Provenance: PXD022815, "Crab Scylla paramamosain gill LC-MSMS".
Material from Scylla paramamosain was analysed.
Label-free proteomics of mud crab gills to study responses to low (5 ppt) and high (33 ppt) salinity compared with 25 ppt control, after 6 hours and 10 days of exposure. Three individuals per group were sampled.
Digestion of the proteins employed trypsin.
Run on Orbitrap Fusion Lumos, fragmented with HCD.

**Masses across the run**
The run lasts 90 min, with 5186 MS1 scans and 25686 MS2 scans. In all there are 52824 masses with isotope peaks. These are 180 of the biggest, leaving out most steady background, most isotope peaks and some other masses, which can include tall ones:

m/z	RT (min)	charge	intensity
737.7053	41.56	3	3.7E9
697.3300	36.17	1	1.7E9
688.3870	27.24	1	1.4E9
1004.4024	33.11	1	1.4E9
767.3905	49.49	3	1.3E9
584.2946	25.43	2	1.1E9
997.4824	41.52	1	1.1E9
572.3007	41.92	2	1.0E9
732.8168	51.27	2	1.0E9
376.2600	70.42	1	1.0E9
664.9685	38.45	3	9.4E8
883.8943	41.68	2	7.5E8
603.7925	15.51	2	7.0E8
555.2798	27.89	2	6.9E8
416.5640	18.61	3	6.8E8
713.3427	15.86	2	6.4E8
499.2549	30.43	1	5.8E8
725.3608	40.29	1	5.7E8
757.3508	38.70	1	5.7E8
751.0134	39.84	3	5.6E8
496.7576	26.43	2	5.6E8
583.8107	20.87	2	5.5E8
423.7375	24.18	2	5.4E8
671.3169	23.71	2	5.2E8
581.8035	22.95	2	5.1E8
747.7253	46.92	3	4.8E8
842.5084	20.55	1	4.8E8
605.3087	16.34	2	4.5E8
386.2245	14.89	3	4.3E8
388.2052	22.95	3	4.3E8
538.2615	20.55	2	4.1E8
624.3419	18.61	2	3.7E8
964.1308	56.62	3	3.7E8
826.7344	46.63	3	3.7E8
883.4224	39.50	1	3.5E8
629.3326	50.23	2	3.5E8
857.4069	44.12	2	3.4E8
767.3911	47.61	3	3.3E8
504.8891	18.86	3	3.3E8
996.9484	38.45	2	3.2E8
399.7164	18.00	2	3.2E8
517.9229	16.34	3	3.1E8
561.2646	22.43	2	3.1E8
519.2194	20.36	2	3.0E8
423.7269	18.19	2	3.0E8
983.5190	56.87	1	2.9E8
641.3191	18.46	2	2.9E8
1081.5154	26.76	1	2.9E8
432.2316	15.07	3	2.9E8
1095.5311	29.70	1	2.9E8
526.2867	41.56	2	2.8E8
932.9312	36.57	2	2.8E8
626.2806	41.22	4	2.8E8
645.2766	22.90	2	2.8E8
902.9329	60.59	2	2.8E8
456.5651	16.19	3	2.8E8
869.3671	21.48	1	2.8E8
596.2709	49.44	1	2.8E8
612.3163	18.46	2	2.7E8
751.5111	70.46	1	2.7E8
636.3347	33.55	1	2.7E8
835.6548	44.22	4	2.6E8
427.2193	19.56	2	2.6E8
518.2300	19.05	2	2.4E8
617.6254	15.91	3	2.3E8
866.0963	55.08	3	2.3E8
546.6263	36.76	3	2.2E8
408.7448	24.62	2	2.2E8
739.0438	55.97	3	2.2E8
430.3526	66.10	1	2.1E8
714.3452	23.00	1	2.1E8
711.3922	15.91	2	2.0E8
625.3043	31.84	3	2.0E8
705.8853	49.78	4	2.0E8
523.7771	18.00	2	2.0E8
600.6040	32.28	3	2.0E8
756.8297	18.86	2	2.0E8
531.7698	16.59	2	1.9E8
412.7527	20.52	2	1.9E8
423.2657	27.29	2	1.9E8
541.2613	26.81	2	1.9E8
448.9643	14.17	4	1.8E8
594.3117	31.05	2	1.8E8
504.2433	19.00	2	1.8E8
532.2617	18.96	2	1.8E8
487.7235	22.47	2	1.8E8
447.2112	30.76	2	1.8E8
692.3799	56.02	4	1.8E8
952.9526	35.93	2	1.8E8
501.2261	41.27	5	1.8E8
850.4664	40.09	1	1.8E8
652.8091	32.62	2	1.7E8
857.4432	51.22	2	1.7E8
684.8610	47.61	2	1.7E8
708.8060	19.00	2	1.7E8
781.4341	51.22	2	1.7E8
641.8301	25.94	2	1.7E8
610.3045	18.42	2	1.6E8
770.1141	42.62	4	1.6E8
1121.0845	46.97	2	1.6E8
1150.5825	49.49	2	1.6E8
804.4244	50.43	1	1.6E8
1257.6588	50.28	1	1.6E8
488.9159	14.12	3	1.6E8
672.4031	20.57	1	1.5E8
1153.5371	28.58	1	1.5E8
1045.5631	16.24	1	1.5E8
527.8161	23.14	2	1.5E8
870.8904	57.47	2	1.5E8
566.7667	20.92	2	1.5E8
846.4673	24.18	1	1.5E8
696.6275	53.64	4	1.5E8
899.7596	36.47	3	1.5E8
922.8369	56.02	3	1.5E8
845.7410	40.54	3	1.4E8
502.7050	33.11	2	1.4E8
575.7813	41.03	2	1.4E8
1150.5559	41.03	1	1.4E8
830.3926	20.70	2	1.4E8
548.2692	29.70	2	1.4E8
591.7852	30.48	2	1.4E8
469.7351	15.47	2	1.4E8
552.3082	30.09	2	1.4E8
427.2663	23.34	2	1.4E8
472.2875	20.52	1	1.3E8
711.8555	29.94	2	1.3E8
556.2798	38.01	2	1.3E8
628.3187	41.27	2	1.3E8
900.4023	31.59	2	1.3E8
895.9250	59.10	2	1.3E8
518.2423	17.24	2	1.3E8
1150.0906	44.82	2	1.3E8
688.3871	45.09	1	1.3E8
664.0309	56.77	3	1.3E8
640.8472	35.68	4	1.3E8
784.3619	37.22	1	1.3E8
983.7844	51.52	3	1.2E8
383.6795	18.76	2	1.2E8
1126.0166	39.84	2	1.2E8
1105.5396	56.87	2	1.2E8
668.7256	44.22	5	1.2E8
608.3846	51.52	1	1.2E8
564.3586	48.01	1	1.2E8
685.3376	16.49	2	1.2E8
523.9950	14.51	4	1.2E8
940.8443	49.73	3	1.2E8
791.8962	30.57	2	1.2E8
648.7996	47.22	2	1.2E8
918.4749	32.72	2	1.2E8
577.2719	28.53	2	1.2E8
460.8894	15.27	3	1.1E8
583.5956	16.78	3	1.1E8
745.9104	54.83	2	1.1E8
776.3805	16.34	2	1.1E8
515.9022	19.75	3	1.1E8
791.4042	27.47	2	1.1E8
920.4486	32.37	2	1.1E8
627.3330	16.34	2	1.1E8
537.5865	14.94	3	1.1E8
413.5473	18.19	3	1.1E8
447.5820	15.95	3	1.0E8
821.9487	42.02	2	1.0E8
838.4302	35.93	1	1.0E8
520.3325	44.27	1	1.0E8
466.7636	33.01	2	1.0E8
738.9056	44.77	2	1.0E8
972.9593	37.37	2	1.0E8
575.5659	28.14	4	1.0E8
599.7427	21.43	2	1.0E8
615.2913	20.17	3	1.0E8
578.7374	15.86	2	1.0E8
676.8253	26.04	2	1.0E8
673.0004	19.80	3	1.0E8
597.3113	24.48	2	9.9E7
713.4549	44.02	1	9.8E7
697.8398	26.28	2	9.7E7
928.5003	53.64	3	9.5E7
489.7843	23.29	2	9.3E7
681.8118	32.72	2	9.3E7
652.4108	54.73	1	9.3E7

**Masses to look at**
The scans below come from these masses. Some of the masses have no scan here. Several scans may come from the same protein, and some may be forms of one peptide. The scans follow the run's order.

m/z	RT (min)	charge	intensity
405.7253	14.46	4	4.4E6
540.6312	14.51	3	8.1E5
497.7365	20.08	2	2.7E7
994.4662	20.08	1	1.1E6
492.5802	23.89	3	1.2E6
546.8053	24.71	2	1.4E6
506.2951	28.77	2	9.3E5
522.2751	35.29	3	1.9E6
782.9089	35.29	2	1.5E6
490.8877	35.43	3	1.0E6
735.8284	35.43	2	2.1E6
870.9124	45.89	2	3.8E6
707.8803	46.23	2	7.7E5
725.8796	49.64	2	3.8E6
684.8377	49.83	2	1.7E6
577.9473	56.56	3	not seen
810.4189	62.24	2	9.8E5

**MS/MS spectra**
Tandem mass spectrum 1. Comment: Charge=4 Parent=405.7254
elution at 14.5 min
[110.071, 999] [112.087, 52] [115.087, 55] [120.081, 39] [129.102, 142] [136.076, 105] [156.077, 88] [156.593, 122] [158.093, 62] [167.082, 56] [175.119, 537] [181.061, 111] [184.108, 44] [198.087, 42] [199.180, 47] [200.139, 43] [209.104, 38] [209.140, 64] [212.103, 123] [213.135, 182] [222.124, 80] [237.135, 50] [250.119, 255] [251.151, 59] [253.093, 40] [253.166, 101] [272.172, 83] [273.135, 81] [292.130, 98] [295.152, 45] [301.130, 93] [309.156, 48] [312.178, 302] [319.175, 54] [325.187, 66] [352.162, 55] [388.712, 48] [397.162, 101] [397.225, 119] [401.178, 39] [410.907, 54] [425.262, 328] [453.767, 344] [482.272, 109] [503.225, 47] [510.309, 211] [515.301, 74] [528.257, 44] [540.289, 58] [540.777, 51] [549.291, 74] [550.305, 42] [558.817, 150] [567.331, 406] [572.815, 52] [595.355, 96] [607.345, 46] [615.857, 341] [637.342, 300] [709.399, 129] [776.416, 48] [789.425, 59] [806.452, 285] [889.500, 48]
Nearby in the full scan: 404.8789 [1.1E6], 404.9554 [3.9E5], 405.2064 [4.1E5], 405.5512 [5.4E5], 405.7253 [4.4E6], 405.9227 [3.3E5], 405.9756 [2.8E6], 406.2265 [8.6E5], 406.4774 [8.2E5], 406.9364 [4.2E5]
Peptide: NM(ox)KPNLLRPDLHR [0.99]
Source protein: SMB domain-containing protein (O3P69_007356, A0AAW0V3Y8)
Assigned peaks: 175.119 -> y1, 312.178 -> y2, 156.593 -> y2²⁺, 425.262 -> y3, 213.135 -> y3²⁺, 540.289 -> y4, 637.342 -> y5, 319.175 -> y5²⁺, 397.225 -> y6²⁺, 453.767 -> y7²⁺, 510.309 -> y8²⁺, 567.331 -> y9²⁺, 615.857 -> y10²⁺, 410.907 -> y10³⁺, 158.093 -> y1-NH3, 295.152 -> y2-NH3, 776.416 -> y6-NH3, 388.712 -> y6-NH3²⁺, 889.500 -> y7-NH3, 558.817 -> y9-NH3²⁺, 607.345 -> y10-NH3²⁺, 198.087 -> b2-CH4SO, 184.108 -> internal PN-CO, 212.103 -> internal PN, 251.151 -> internal LH, 325.187 -> internal PNL, 482.272 -> internal LRPD, 110.071 -> imm. H, 112.087 -> imm. R-NH3

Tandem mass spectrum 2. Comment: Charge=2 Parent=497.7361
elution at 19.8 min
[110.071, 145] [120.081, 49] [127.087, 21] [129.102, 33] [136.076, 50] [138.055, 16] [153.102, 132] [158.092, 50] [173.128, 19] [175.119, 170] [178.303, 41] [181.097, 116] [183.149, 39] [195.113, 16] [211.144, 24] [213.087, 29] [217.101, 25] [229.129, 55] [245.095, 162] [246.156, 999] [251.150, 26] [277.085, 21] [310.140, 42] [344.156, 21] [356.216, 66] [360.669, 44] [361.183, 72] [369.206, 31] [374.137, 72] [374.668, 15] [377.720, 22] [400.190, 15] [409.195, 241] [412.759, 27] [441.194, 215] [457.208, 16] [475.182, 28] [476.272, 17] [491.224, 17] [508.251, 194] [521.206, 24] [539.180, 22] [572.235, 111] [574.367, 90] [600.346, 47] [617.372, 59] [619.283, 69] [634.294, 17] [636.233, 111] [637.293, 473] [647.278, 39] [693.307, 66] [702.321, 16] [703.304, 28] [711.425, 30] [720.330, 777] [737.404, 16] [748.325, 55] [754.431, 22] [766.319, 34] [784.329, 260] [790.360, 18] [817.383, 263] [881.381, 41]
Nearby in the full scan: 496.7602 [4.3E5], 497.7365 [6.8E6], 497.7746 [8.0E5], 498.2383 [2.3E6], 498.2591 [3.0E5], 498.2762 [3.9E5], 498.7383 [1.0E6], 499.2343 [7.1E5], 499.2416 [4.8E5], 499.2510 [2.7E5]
Peptide: IPM(ox)EFDAR [0.99]
Source protein: SMB domain-containing protein (O3P69_007356, A0AAW0V3Y8)
Assigned peaks: 175.119 -> y1, 246.156 -> y2, 361.183 -> y3, 508.251 -> y4, 637.293 -> y5, 784.329 -> y6, 881.381 -> y7, 441.194 -> y7²⁺, 211.144 -> b2, 634.294 -> b5, 158.092 -> y1-NH3, 229.129 -> y2-NH3, 344.156 -> y3-NH3, 491.224 -> y4-NH3, 619.283 -> y5-H2O, 720.330 -> y6-CH4SO, 766.319 -> y6-H2O, 817.383 -> y7-CH4SO, 409.195 -> y7-CH4SO²⁺, 183.149 -> a2, 217.101 -> internal PM(ox)-CO, 245.095 -> internal PM(ox), 277.085 -> internal M(ox)E, 374.137 -> internal PM(ox)E, 521.206 -> internal PM(ox)EF, 539.180 -> internal M(ox)EFD, 636.233 -> internal PM(ox)EFD, 120.081 -> imm. F

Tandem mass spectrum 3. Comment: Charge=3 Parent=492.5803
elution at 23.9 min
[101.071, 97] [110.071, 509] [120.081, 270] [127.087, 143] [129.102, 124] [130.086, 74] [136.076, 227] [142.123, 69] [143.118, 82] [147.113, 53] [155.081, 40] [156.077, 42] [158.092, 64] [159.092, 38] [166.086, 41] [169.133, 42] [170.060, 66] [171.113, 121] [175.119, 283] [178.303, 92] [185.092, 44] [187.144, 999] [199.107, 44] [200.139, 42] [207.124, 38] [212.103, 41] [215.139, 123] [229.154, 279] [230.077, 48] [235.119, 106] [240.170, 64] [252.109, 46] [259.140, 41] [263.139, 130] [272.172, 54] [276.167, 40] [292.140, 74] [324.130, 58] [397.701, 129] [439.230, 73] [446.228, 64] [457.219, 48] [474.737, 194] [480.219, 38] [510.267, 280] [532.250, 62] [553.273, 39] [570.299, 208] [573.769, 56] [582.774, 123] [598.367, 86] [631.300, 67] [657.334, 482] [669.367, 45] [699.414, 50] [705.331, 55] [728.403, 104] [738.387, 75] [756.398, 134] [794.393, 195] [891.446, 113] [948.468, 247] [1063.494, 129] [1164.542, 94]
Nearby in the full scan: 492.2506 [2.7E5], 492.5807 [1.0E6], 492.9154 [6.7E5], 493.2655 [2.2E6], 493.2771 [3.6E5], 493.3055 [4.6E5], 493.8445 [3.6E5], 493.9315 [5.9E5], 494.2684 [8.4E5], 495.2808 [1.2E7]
Peptide: TIPTDGPHFAYTR [0.99]
Source protein: aldehyde dehydrogenase (NAD(+)) (O3P69_009466, A0AAW0SVM7)
Assigned peaks: 175.119 -> y1, 276.167 -> y2, 439.230 -> y3, 510.267 -> y4, 657.334 -> y5, 794.393 -> y6, 397.701 -> y6²⁺, 891.446 -> y7, 446.228 -> y7²⁺, 948.468 -> y8, 474.737 -> y8²⁺, 1063.494 -> y9, 532.250 -> y9²⁺, 1164.542 -> y10, 582.774 -> y10²⁺, 631.300 -> y11²⁺, 215.139 -> b2, 158.092 -> y1-NH3, 259.140 -> y2-NH3, 573.769 -> y10-H2O²⁺, 187.144 -> a2, 127.087 -> internal GP-CO, 155.081 -> internal GP, 171.113 -> internal PT-CO, 199.107 -> internal PT, 207.124 -> internal PH-CO, 235.119 -> internal PH, 292.140 -> internal GPH, 110.071 -> imm. H, 120.081 -> imm. F, 136.076 -> imm. Y

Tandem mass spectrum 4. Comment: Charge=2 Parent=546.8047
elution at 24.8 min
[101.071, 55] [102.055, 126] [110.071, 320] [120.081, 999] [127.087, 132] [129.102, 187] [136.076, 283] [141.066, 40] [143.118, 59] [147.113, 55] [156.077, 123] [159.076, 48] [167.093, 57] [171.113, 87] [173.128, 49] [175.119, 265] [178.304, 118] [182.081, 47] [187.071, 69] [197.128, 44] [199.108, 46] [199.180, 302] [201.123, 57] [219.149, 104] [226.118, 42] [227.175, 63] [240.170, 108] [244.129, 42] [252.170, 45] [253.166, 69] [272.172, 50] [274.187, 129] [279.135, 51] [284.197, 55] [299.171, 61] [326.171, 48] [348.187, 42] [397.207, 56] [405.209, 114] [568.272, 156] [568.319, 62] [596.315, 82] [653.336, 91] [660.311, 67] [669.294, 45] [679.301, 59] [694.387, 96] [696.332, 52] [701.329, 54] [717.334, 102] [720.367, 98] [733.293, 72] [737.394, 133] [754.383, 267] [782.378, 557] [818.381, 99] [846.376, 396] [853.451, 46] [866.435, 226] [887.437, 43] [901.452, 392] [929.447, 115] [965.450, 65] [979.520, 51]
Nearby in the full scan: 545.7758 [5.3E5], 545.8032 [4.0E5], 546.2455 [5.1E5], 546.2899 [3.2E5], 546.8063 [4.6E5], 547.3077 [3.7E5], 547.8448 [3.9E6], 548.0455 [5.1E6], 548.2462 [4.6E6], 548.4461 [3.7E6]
Peptide: IIGLQYGSNK [0.99]
Source protein: Transgelin (O3P69_001276, A0AAW0USA0)
Assigned peaks: 147.113 -> y1, 348.187 -> y3, 405.209 -> y4, 568.272 -> y5, 696.332 -> y6, 866.435 -> y8, 979.520 -> y9, 227.175 -> b2, 284.197 -> b3, 129.102 -> y1-H2O, 244.129 -> y2-NH3, 679.301 -> y6-NH3, 199.180 -> a2, 101.071 -> imm. Q, 136.076 -> imm. Y

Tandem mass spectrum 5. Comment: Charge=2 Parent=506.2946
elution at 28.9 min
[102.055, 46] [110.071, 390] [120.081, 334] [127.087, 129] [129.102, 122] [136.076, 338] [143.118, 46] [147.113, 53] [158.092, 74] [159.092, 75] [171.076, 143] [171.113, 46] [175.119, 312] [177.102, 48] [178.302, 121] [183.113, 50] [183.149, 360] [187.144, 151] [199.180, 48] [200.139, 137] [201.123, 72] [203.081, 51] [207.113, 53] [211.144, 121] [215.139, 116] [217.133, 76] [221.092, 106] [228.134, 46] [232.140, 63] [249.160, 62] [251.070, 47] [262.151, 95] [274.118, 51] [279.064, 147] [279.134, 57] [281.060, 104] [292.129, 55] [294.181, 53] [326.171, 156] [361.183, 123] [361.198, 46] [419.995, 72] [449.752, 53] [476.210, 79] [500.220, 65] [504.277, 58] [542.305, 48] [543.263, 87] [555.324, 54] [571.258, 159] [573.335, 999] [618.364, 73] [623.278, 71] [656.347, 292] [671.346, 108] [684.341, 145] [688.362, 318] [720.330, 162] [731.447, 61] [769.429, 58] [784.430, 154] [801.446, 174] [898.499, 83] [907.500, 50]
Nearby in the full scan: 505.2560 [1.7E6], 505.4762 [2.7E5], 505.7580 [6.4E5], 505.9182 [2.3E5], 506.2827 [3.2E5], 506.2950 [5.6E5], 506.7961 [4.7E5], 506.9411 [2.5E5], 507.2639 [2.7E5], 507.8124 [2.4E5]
Peptide: IPIDPTLSR [0.99]
Source protein: Cytosolic Fe-S cluster assembly factor NUBP2 homolog (O3P69_017036, A0AAW0TTT4)
Assigned peaks: 175.119 -> y1, 262.151 -> y2, 573.335 -> y5, 688.362 -> y6, 801.446 -> y7, 898.499 -> y8, 449.752 -> y8²⁺, 211.144 -> b2, 158.092 -> y1-NH3, 555.324 -> y5-H2O, 183.149 -> a2, 326.171 -> internal PID

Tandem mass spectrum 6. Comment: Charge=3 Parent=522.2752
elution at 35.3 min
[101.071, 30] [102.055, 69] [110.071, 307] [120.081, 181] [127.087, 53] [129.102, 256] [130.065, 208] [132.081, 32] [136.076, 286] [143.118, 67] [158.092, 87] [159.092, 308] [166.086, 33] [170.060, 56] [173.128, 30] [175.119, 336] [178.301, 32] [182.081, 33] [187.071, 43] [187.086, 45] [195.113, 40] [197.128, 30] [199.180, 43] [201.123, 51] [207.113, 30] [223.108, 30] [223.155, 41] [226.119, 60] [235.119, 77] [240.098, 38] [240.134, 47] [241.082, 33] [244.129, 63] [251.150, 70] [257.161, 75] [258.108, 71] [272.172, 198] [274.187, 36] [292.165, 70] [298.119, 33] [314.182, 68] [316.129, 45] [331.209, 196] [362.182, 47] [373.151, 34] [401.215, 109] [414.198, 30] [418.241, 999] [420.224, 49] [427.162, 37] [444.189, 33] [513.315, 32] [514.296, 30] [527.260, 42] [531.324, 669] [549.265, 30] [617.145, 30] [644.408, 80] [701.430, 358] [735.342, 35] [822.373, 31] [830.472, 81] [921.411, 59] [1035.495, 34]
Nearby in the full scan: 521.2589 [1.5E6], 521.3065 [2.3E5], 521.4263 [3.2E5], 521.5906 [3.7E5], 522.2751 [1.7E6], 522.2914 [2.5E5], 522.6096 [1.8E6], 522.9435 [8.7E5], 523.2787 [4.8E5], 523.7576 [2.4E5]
Peptide: YKQEWEGLISGVR [0.98]
Source protein: SMB domain-containing protein (O3P69_007356, A0AAW0V3Y8)
Assigned peaks: 175.119 -> y1, 274.187 -> y2, 331.209 -> y3, 418.241 -> y4, 531.324 -> y5, 644.408 -> y6, 701.430 -> y7, 830.472 -> y8, 292.165 -> b2, 420.224 -> b3, 549.265 -> b4, 735.342 -> b5, 921.411 -> b7, 158.092 -> y1-NH3, 257.161 -> y2-NH3, 314.182 -> y3-NH3, 401.215 -> y4-NH3, 513.315 -> y5-H2O, 514.296 -> y5-NH3, 173.128 -> internal IS-CO, 187.071 -> internal EG, 201.123 -> internal IS, 226.119 -> internal SGV-H2O, 240.098 -> internal QE-H2O, 244.129 -> internal SGV, 258.108 -> internal QE, 298.119 -> internal EW-H2O, 316.129 -> internal EW, 373.151 -> internal WEG, 444.189 -> internal QEW, 101.071 -> imm. Q, 102.055 -> imm. E, 136.076 -> imm. Y, 159.092 -> imm. W

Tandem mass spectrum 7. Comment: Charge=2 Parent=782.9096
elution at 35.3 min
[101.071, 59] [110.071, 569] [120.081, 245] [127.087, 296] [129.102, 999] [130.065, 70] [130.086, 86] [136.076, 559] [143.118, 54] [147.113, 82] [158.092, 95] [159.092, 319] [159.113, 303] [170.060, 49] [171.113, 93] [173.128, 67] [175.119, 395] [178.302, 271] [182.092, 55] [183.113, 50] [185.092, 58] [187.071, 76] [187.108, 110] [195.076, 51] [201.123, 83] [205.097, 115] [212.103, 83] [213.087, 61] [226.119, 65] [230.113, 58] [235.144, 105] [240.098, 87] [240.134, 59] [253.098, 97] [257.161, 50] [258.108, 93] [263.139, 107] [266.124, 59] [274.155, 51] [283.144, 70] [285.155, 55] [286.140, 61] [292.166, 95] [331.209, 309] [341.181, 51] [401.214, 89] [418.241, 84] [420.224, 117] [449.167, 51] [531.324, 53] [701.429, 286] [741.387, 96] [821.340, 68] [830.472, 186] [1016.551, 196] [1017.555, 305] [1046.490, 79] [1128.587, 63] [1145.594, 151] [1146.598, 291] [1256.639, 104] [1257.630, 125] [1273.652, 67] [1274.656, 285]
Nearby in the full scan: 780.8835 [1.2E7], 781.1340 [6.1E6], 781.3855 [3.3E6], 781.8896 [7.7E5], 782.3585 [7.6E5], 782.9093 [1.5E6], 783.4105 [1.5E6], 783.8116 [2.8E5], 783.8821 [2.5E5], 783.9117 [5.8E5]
Same neutral mass as scan 6, at another charge and at about the same time. Shared peaks include that scan's b2, b3, y1, y3, y4, y5, y7 and y8.
Peptide: YKQEWEGLISGVR [0.95]
Source protein: SMB domain-containing protein (O3P69_007356, A0AAW0V3Y8)
Assigned peaks: 175.119 -> y1, 331.209 -> y3, 418.241 -> y4, 531.324 -> y5, 701.429 -> y7, 830.472 -> y8, 1016.551 -> y9, 1145.594 -> y10, 1273.652 -> y11, 292.166 -> b2, 420.224 -> b3, 158.092 -> y1-NH3, 257.161 -> y2-NH3, 401.214 -> y4-NH3, 274.155 -> b2-H2O, 101.071 -> imm. Q, 136.076 -> imm. Y, 159.092 -> imm. W

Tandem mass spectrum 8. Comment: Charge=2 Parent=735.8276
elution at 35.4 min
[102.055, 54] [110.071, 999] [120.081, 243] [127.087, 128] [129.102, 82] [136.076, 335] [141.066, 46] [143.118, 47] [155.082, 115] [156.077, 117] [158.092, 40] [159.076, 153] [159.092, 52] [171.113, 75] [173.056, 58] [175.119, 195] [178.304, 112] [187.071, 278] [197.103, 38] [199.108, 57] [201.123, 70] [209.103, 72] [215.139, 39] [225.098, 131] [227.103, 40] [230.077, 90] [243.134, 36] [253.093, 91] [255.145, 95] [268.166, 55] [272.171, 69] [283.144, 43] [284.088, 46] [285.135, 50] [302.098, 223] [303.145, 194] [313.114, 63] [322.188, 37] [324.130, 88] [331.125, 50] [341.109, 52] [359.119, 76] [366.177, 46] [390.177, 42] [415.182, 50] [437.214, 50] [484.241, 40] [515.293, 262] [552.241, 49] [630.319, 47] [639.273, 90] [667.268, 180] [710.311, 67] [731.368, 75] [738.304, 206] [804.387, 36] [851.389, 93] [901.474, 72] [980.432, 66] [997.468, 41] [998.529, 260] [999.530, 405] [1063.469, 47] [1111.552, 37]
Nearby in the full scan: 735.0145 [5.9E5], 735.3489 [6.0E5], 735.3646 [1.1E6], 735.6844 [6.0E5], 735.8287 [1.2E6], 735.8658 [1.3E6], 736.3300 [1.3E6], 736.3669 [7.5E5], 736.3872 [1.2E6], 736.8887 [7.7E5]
Peptide: DADLDHAIETSHF [0.99]
Source protein: aldehyde dehydrogenase (NAD(+)) (O3P69_009466, A0AAW0SVM7)
Assigned peaks: 303.145 -> y2, 390.177 -> y3, 804.387 -> y7, 187.071 -> b2, 302.098 -> b3, 415.182 -> b4, 667.268 -> b6, 738.304 -> b7, 851.389 -> b8, 980.432 -> b9, 285.135 -> y2-H2O, 284.088 -> b3-H2O, 1063.469 -> b10-H2O, 159.076 -> a2, 639.273 -> a6, 710.311 -> a7, 322.188 -> internal HAI, 324.130 -> internal DHA, 366.177 -> internal LDH, 437.214 -> internal LDHA, 102.055 -> imm. E, 110.071 -> imm. H, 120.081 -> imm. F

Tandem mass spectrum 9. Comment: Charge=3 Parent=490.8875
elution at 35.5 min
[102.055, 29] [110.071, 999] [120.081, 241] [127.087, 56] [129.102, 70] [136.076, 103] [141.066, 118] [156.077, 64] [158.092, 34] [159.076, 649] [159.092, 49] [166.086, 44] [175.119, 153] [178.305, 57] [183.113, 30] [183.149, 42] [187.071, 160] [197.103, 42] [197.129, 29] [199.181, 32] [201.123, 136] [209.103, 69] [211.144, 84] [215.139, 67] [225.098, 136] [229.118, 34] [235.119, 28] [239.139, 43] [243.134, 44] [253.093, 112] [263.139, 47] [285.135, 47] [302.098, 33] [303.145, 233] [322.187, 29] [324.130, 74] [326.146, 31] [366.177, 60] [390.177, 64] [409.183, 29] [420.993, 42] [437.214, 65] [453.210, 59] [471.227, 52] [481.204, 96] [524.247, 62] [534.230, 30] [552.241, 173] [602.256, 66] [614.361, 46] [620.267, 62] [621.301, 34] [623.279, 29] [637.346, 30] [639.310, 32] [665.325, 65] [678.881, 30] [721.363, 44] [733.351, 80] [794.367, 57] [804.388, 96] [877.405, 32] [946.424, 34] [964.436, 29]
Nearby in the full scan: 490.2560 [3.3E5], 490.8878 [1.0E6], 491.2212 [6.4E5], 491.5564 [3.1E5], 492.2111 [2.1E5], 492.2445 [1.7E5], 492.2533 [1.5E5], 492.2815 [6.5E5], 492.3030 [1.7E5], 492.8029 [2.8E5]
Same neutral mass as scan 8, at another charge and at about the same time. The peaks in common include that scan's b2, b3, y2, y3 and y7.
Peptide: DADLDHAIETSHF [0.99]
Source protein: aldehyde dehydrogenase (NAD(+)) (O3P69_009466, A0AAW0SVM7)
Assigned peaks: 166.086 -> y1, 303.145 -> y2, 390.177 -> y3, 620.267 -> y5, 733.351 -> y6, 804.388 -> y7, 471.227 -> y8²⁺, 187.071 -> b2, 302.098 -> b3, 285.135 -> y2-H2O, 602.256 -> y5-H2O, 159.076 -> a2, 197.103 -> internal SH-CO, 201.123 -> internal DL-CO, 209.103 -> internal HA, 215.139 -> internal IE-CO, 225.098 -> internal SH, 229.118 -> internal DL, 243.134 -> internal IE, 253.093 -> internal DH, 322.187 -> internal HAI, 324.130 -> internal DHA, 326.146 -> internal TSH, 366.177 -> internal LDH, 437.214 -> internal LDHA, 481.204 -> internal DLDH, 102.055 -> imm. E, 110.071 -> imm. H, 120.081 -> imm. F

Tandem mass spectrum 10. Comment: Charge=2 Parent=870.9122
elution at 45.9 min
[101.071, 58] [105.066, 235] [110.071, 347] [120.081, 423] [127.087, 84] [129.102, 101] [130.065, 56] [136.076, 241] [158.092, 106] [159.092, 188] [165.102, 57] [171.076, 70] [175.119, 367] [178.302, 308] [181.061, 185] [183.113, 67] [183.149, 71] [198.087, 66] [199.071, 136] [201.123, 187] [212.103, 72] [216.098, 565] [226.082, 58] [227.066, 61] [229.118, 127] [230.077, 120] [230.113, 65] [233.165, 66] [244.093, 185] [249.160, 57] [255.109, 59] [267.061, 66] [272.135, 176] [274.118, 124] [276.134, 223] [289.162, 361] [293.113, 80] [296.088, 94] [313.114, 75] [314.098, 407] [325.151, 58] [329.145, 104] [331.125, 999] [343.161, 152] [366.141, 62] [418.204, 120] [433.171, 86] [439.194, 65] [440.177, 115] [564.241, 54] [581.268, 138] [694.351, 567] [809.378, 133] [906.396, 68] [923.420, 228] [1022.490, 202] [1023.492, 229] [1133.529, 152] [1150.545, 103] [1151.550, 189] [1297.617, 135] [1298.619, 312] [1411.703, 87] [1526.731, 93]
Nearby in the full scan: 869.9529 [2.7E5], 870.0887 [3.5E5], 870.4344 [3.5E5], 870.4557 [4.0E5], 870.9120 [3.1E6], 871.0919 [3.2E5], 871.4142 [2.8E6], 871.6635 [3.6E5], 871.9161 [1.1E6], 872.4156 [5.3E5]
Peptide: SQDLFQVNDLYENR [0.99]
Source protein: Transgelin (O3P69_001276, A0AAW0USA0)
Assigned peaks: 175.119 -> y1, 289.162 -> y2, 418.204 -> y3, 581.268 -> y4, 694.351 -> y5, 809.378 -> y6, 923.420 -> y7, 1022.490 -> y8, 1150.545 -> y9, 1297.617 -> y10, 216.098 -> b2, 331.125 -> b3, 158.092 -> y1-NH3, 272.135 -> y2-NH3, 564.241 -> y4-NH3, 906.396 -> y7-NH3, 1133.529 -> y9-NH3, 198.087 -> b2-H2O, 199.071 -> b2-NH3, 313.114 -> b3-H2O, 314.098 -> b3-NH3, 201.123 -> internal DL-CO, 229.118 -> internal DL, 230.077 -> internal ND, 244.093 -> internal QD, 276.134 -> internal FQ, 293.113 -> internal YE, 329.145 -> internal VND, 343.161 -> internal NDL, 101.071 -> imm. Q, 120.081 -> imm. F, 136.076 -> imm. Y, 1023.492 -> y8 isotope

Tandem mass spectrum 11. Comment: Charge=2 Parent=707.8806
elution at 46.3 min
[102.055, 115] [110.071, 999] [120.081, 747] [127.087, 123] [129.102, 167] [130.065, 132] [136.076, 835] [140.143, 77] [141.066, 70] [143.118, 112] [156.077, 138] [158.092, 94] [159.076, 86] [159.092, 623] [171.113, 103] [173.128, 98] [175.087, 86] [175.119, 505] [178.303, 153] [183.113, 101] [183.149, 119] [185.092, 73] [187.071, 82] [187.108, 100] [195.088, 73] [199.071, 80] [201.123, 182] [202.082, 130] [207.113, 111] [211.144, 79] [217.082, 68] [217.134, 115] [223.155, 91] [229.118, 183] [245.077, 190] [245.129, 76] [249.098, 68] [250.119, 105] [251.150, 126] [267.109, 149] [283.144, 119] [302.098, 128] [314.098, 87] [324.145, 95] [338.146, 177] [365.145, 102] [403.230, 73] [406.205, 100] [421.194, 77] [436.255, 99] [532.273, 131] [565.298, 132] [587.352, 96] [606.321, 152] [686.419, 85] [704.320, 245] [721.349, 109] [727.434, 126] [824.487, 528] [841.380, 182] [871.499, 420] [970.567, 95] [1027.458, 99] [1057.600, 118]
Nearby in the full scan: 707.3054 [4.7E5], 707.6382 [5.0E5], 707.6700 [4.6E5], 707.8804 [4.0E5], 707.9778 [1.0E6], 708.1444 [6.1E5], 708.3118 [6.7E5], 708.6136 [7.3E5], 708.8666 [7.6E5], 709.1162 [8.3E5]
Peptide: LDESVGQVVEALR [0.99]
Source protein: Sulfatase N-terminal domain-containing protein (O3P69_000844, A0AAW0USB5)
Assigned peaks: 175.119 -> y1, 587.352 -> y5, 686.419 -> y6, 871.499 -> y8, 436.255 -> y8²⁺, 970.567 -> y9, 1057.600 -> y10, 229.118 -> b2, 158.092 -> y1-NH3, 201.123 -> a2, 102.055 -> imm. E

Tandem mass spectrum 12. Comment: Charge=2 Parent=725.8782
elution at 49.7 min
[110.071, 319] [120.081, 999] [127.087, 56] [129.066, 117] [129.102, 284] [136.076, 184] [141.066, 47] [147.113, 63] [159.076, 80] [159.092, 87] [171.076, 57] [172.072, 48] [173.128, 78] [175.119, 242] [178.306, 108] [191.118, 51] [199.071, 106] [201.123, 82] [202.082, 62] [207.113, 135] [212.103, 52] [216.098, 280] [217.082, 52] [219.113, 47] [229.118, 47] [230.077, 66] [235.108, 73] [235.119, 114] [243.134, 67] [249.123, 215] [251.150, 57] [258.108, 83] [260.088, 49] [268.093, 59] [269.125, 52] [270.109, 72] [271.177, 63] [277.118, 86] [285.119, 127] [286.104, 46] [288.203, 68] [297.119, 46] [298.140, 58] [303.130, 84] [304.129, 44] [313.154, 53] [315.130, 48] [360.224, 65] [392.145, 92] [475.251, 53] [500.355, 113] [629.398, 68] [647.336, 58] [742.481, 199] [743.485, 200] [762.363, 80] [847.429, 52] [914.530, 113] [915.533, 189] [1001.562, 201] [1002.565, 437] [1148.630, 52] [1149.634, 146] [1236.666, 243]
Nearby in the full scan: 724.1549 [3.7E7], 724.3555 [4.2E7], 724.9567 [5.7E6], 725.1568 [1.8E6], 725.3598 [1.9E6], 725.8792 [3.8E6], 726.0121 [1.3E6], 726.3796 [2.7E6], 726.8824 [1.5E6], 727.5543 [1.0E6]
Peptide: TNSFSGDLELVIR [0.99]
Source protein: aldehyde dehydrogenase (NAD(+)) (O3P69_009466, A0AAW0SVM7)
Assigned peaks: 175.119 -> y1, 288.203 -> y2, 500.355 -> y4, 629.398 -> y5, 742.481 -> y6, 914.530 -> y8, 1001.562 -> y9, 1148.630 -> y10, 216.098 -> b2, 303.130 -> b3, 271.177 -> y2-NH3, 199.071 -> b2-NH3, 285.119 -> b3-H2O, 286.104 -> b3-NH3, 260.088 -> internal SGD, 120.081 -> imm. F

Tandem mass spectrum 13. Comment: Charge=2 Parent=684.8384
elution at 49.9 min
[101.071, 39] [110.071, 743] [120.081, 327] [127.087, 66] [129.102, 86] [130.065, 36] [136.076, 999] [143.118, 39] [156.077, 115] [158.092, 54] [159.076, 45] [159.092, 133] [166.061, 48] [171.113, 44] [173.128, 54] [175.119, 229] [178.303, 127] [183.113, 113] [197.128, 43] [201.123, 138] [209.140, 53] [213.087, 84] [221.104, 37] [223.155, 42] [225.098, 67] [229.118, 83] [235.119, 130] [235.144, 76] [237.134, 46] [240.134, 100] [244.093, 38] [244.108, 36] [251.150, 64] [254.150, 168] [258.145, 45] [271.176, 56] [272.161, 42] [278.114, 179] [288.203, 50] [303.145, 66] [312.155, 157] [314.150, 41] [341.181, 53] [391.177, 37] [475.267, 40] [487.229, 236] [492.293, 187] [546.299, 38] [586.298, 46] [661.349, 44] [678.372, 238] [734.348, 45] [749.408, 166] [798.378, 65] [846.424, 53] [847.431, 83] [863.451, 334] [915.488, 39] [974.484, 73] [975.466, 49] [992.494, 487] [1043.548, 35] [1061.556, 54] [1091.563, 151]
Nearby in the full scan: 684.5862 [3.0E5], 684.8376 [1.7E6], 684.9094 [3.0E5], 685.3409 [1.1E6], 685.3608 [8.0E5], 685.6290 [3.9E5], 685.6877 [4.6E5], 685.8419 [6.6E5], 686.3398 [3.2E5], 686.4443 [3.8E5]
Peptide: GGYVENAWGFLR [0.99]
Source protein: SMB domain-containing protein (O3P69_007356, A0AAW0V3Y8)
Assigned peaks: 175.119 -> y1, 288.203 -> y2, 492.293 -> y4, 678.372 -> y5, 749.408 -> y6, 863.451 -> y7, 992.494 -> y8, 1091.563 -> y9, 278.114 -> b3, 158.092 -> y1-NH3, 271.176 -> y2-NH3, 475.267 -> y4-NH3, 661.349 -> y5-NH3, 846.424 -> y7-NH3, 974.484 -> y8-H2O, 975.466 -> y8-NH3, 201.123 -> internal VE-CO, 229.118 -> internal VE, 244.093 -> internal EN, 244.108 -> internal WG, 391.177 -> internal WGF, 120.081 -> imm. F, 136.076 -> imm. Y, 159.092 -> imm. W

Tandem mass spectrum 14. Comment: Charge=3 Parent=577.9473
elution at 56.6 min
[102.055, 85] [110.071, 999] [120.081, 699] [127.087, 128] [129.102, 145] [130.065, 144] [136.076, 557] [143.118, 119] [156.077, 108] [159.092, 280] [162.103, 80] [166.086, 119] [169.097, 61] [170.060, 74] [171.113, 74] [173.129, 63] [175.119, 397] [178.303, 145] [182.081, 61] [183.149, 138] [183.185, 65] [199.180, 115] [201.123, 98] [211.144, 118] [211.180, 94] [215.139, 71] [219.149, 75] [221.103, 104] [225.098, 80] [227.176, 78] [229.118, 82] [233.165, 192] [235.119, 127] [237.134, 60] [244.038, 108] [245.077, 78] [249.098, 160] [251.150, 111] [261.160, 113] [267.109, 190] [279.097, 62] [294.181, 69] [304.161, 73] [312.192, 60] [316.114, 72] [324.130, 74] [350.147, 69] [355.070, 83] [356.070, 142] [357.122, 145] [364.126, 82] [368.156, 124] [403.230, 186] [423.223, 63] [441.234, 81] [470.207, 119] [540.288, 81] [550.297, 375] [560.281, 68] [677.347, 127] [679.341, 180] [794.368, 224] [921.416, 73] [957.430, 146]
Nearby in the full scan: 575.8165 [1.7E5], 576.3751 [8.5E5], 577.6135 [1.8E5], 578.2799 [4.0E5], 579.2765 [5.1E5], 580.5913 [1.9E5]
Peptide: IFVEDAVYDEFVER at M+1 [0.99]
Source protein: aldehyde dehydrogenase (NAD(+)) (O3P69_009466, A0AAW0SVM7)
Assigned peaks: 175.119 -> y1, 304.161 -> y2, 403.230 -> y3, 550.297 -> y4, 679.341 -> y5, 794.368 -> y6, 957.430 -> y7, 261.160 -> b2, 233.165 -> a2, 316.114 -> internal EDA, 102.055 -> imm. E, 120.081 -> imm. F, 136.076 -> imm. Y

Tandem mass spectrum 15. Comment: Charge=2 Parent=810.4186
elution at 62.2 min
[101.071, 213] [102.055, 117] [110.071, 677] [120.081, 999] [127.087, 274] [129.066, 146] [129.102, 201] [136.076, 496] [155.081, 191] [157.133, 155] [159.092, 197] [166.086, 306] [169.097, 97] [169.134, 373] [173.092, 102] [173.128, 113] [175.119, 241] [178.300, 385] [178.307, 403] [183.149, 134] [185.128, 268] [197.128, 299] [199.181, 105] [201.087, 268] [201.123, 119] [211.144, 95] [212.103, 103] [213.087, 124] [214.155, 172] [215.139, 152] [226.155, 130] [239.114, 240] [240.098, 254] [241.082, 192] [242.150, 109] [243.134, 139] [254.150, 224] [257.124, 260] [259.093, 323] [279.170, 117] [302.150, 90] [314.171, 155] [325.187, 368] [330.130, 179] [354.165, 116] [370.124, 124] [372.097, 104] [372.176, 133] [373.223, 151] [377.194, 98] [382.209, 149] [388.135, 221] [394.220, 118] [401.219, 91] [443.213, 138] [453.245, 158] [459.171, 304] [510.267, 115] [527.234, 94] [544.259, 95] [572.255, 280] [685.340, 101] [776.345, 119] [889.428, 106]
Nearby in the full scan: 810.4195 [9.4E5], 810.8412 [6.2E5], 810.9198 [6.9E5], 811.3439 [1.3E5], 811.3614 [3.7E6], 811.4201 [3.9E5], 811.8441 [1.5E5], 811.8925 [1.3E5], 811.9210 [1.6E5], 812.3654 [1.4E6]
Peptide: IAEEEIFGPVQQIF [0.90]
Source protein: aldehyde dehydrogenase (NAD(+)) (O3P69_009466, A0AAW0SVM7)
Assigned peaks: 166.086 -> y1, 279.170 -> y2, 185.128 -> b2, 314.171 -> b3, 443.213 -> b4, 572.255 -> b5, 685.340 -> b6, 889.428 -> b8, 157.133 -> a2, 544.259 -> a5, 254.150 -> internal GPV, 302.150 -> internal FGP, 325.187 -> internal PVQ, 330.130 -> internal AEE, 354.165 -> internal EEI-H2O, 370.124 -> internal EEE-H2O, 372.176 -> internal EEI, 382.209 -> internal GPVQ, 388.135 -> internal EEE, 401.219 -> internal FGPV, 453.245 -> internal PVQQ, 459.171 -> internal AEEE, 101.071 -> imm. Q, 102.055 -> imm. E, 120.081 -> imm. F

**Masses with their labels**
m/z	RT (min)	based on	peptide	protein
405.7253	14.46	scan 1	NM(ox)KPNLLRPDLHR	SMB domain-containing protein (A0AAW0V3Y8)
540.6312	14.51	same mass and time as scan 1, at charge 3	NM(ox)KPNLLRPDLHR	SMB domain-containing protein (A0AAW0V3Y8)
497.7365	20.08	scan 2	IPM(ox)EFDAR	SMB domain-containing protein (A0AAW0V3Y8)
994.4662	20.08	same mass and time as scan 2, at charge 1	IPM(ox)EFDAR	SMB domain-containing protein (A0AAW0V3Y8)
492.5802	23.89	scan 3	TIPTDGPHFAYTR	aldehyde dehydrogenase (NAD(+)) (A0AAW0SVM7)
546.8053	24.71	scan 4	IIGLQYGSNK	Transgelin (A0AAW0USA0)
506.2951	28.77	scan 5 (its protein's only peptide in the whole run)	IPIDPTLSR	Cytosolic Fe-S cluster assembly factor NUBP2 homolog (A0AAW0TTT4) (rests on one peptide)
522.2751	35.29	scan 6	YKQEWEGLISGVR	SMB domain-containing protein (A0AAW0V3Y8)
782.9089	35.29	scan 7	YKQEWEGLISGVR	SMB domain-containing protein (A0AAW0V3Y8)
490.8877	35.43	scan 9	DADLDHAIETSHF	aldehyde dehydrogenase (NAD(+)) (A0AAW0SVM7)
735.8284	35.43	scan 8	DADLDHAIETSHF	aldehyde dehydrogenase (NAD(+)) (A0AAW0SVM7)
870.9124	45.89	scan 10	SQDLFQVNDLYENR	Transgelin (A0AAW0USA0)
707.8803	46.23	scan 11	LDESVGQVVEALR	Sulfatase N-terminal domain-containing protein (A0AAW0USB5)
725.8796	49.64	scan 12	TNSFSGDLELVIR	aldehyde dehydrogenase (NAD(+)) (A0AAW0SVM7)
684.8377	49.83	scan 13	GGYVENAWGFLR	SMB domain-containing protein (A0AAW0V3Y8)
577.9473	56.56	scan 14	IFVEDAVYDEFVER at M+1	aldehyde dehydrogenase (NAD(+)) (A0AAW0SVM7)
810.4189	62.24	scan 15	IAEEEIFGPVQQIF	aldehyde dehydrogenase (NAD(+)) (A0AAW0SVM7)

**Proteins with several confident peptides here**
- Scans 1, 2, 6, 7 and 13: 4 peptides of SMB domain-containing protein (O3P69_007356, A0AAW0V3Y8). These scans cover residues 273-306 and 355-366 of its 525 residues.
- Scans 3, 8, 9, 12, 14 and 15: 5 peptides of aldehyde dehydrogenase (NAD(+)) (O3P69_009466, A0AAW0SVM7). These scans cover residues 138-150, 166-178, 303-315, 331-344 and 418-431 of its 523 residues.
- Scans 4 and 10: 2 peptides of Transgelin (O3P69_001276, A0AAW0USA0). These scans cover residues 237-250 and 299-308 of its 373 residues.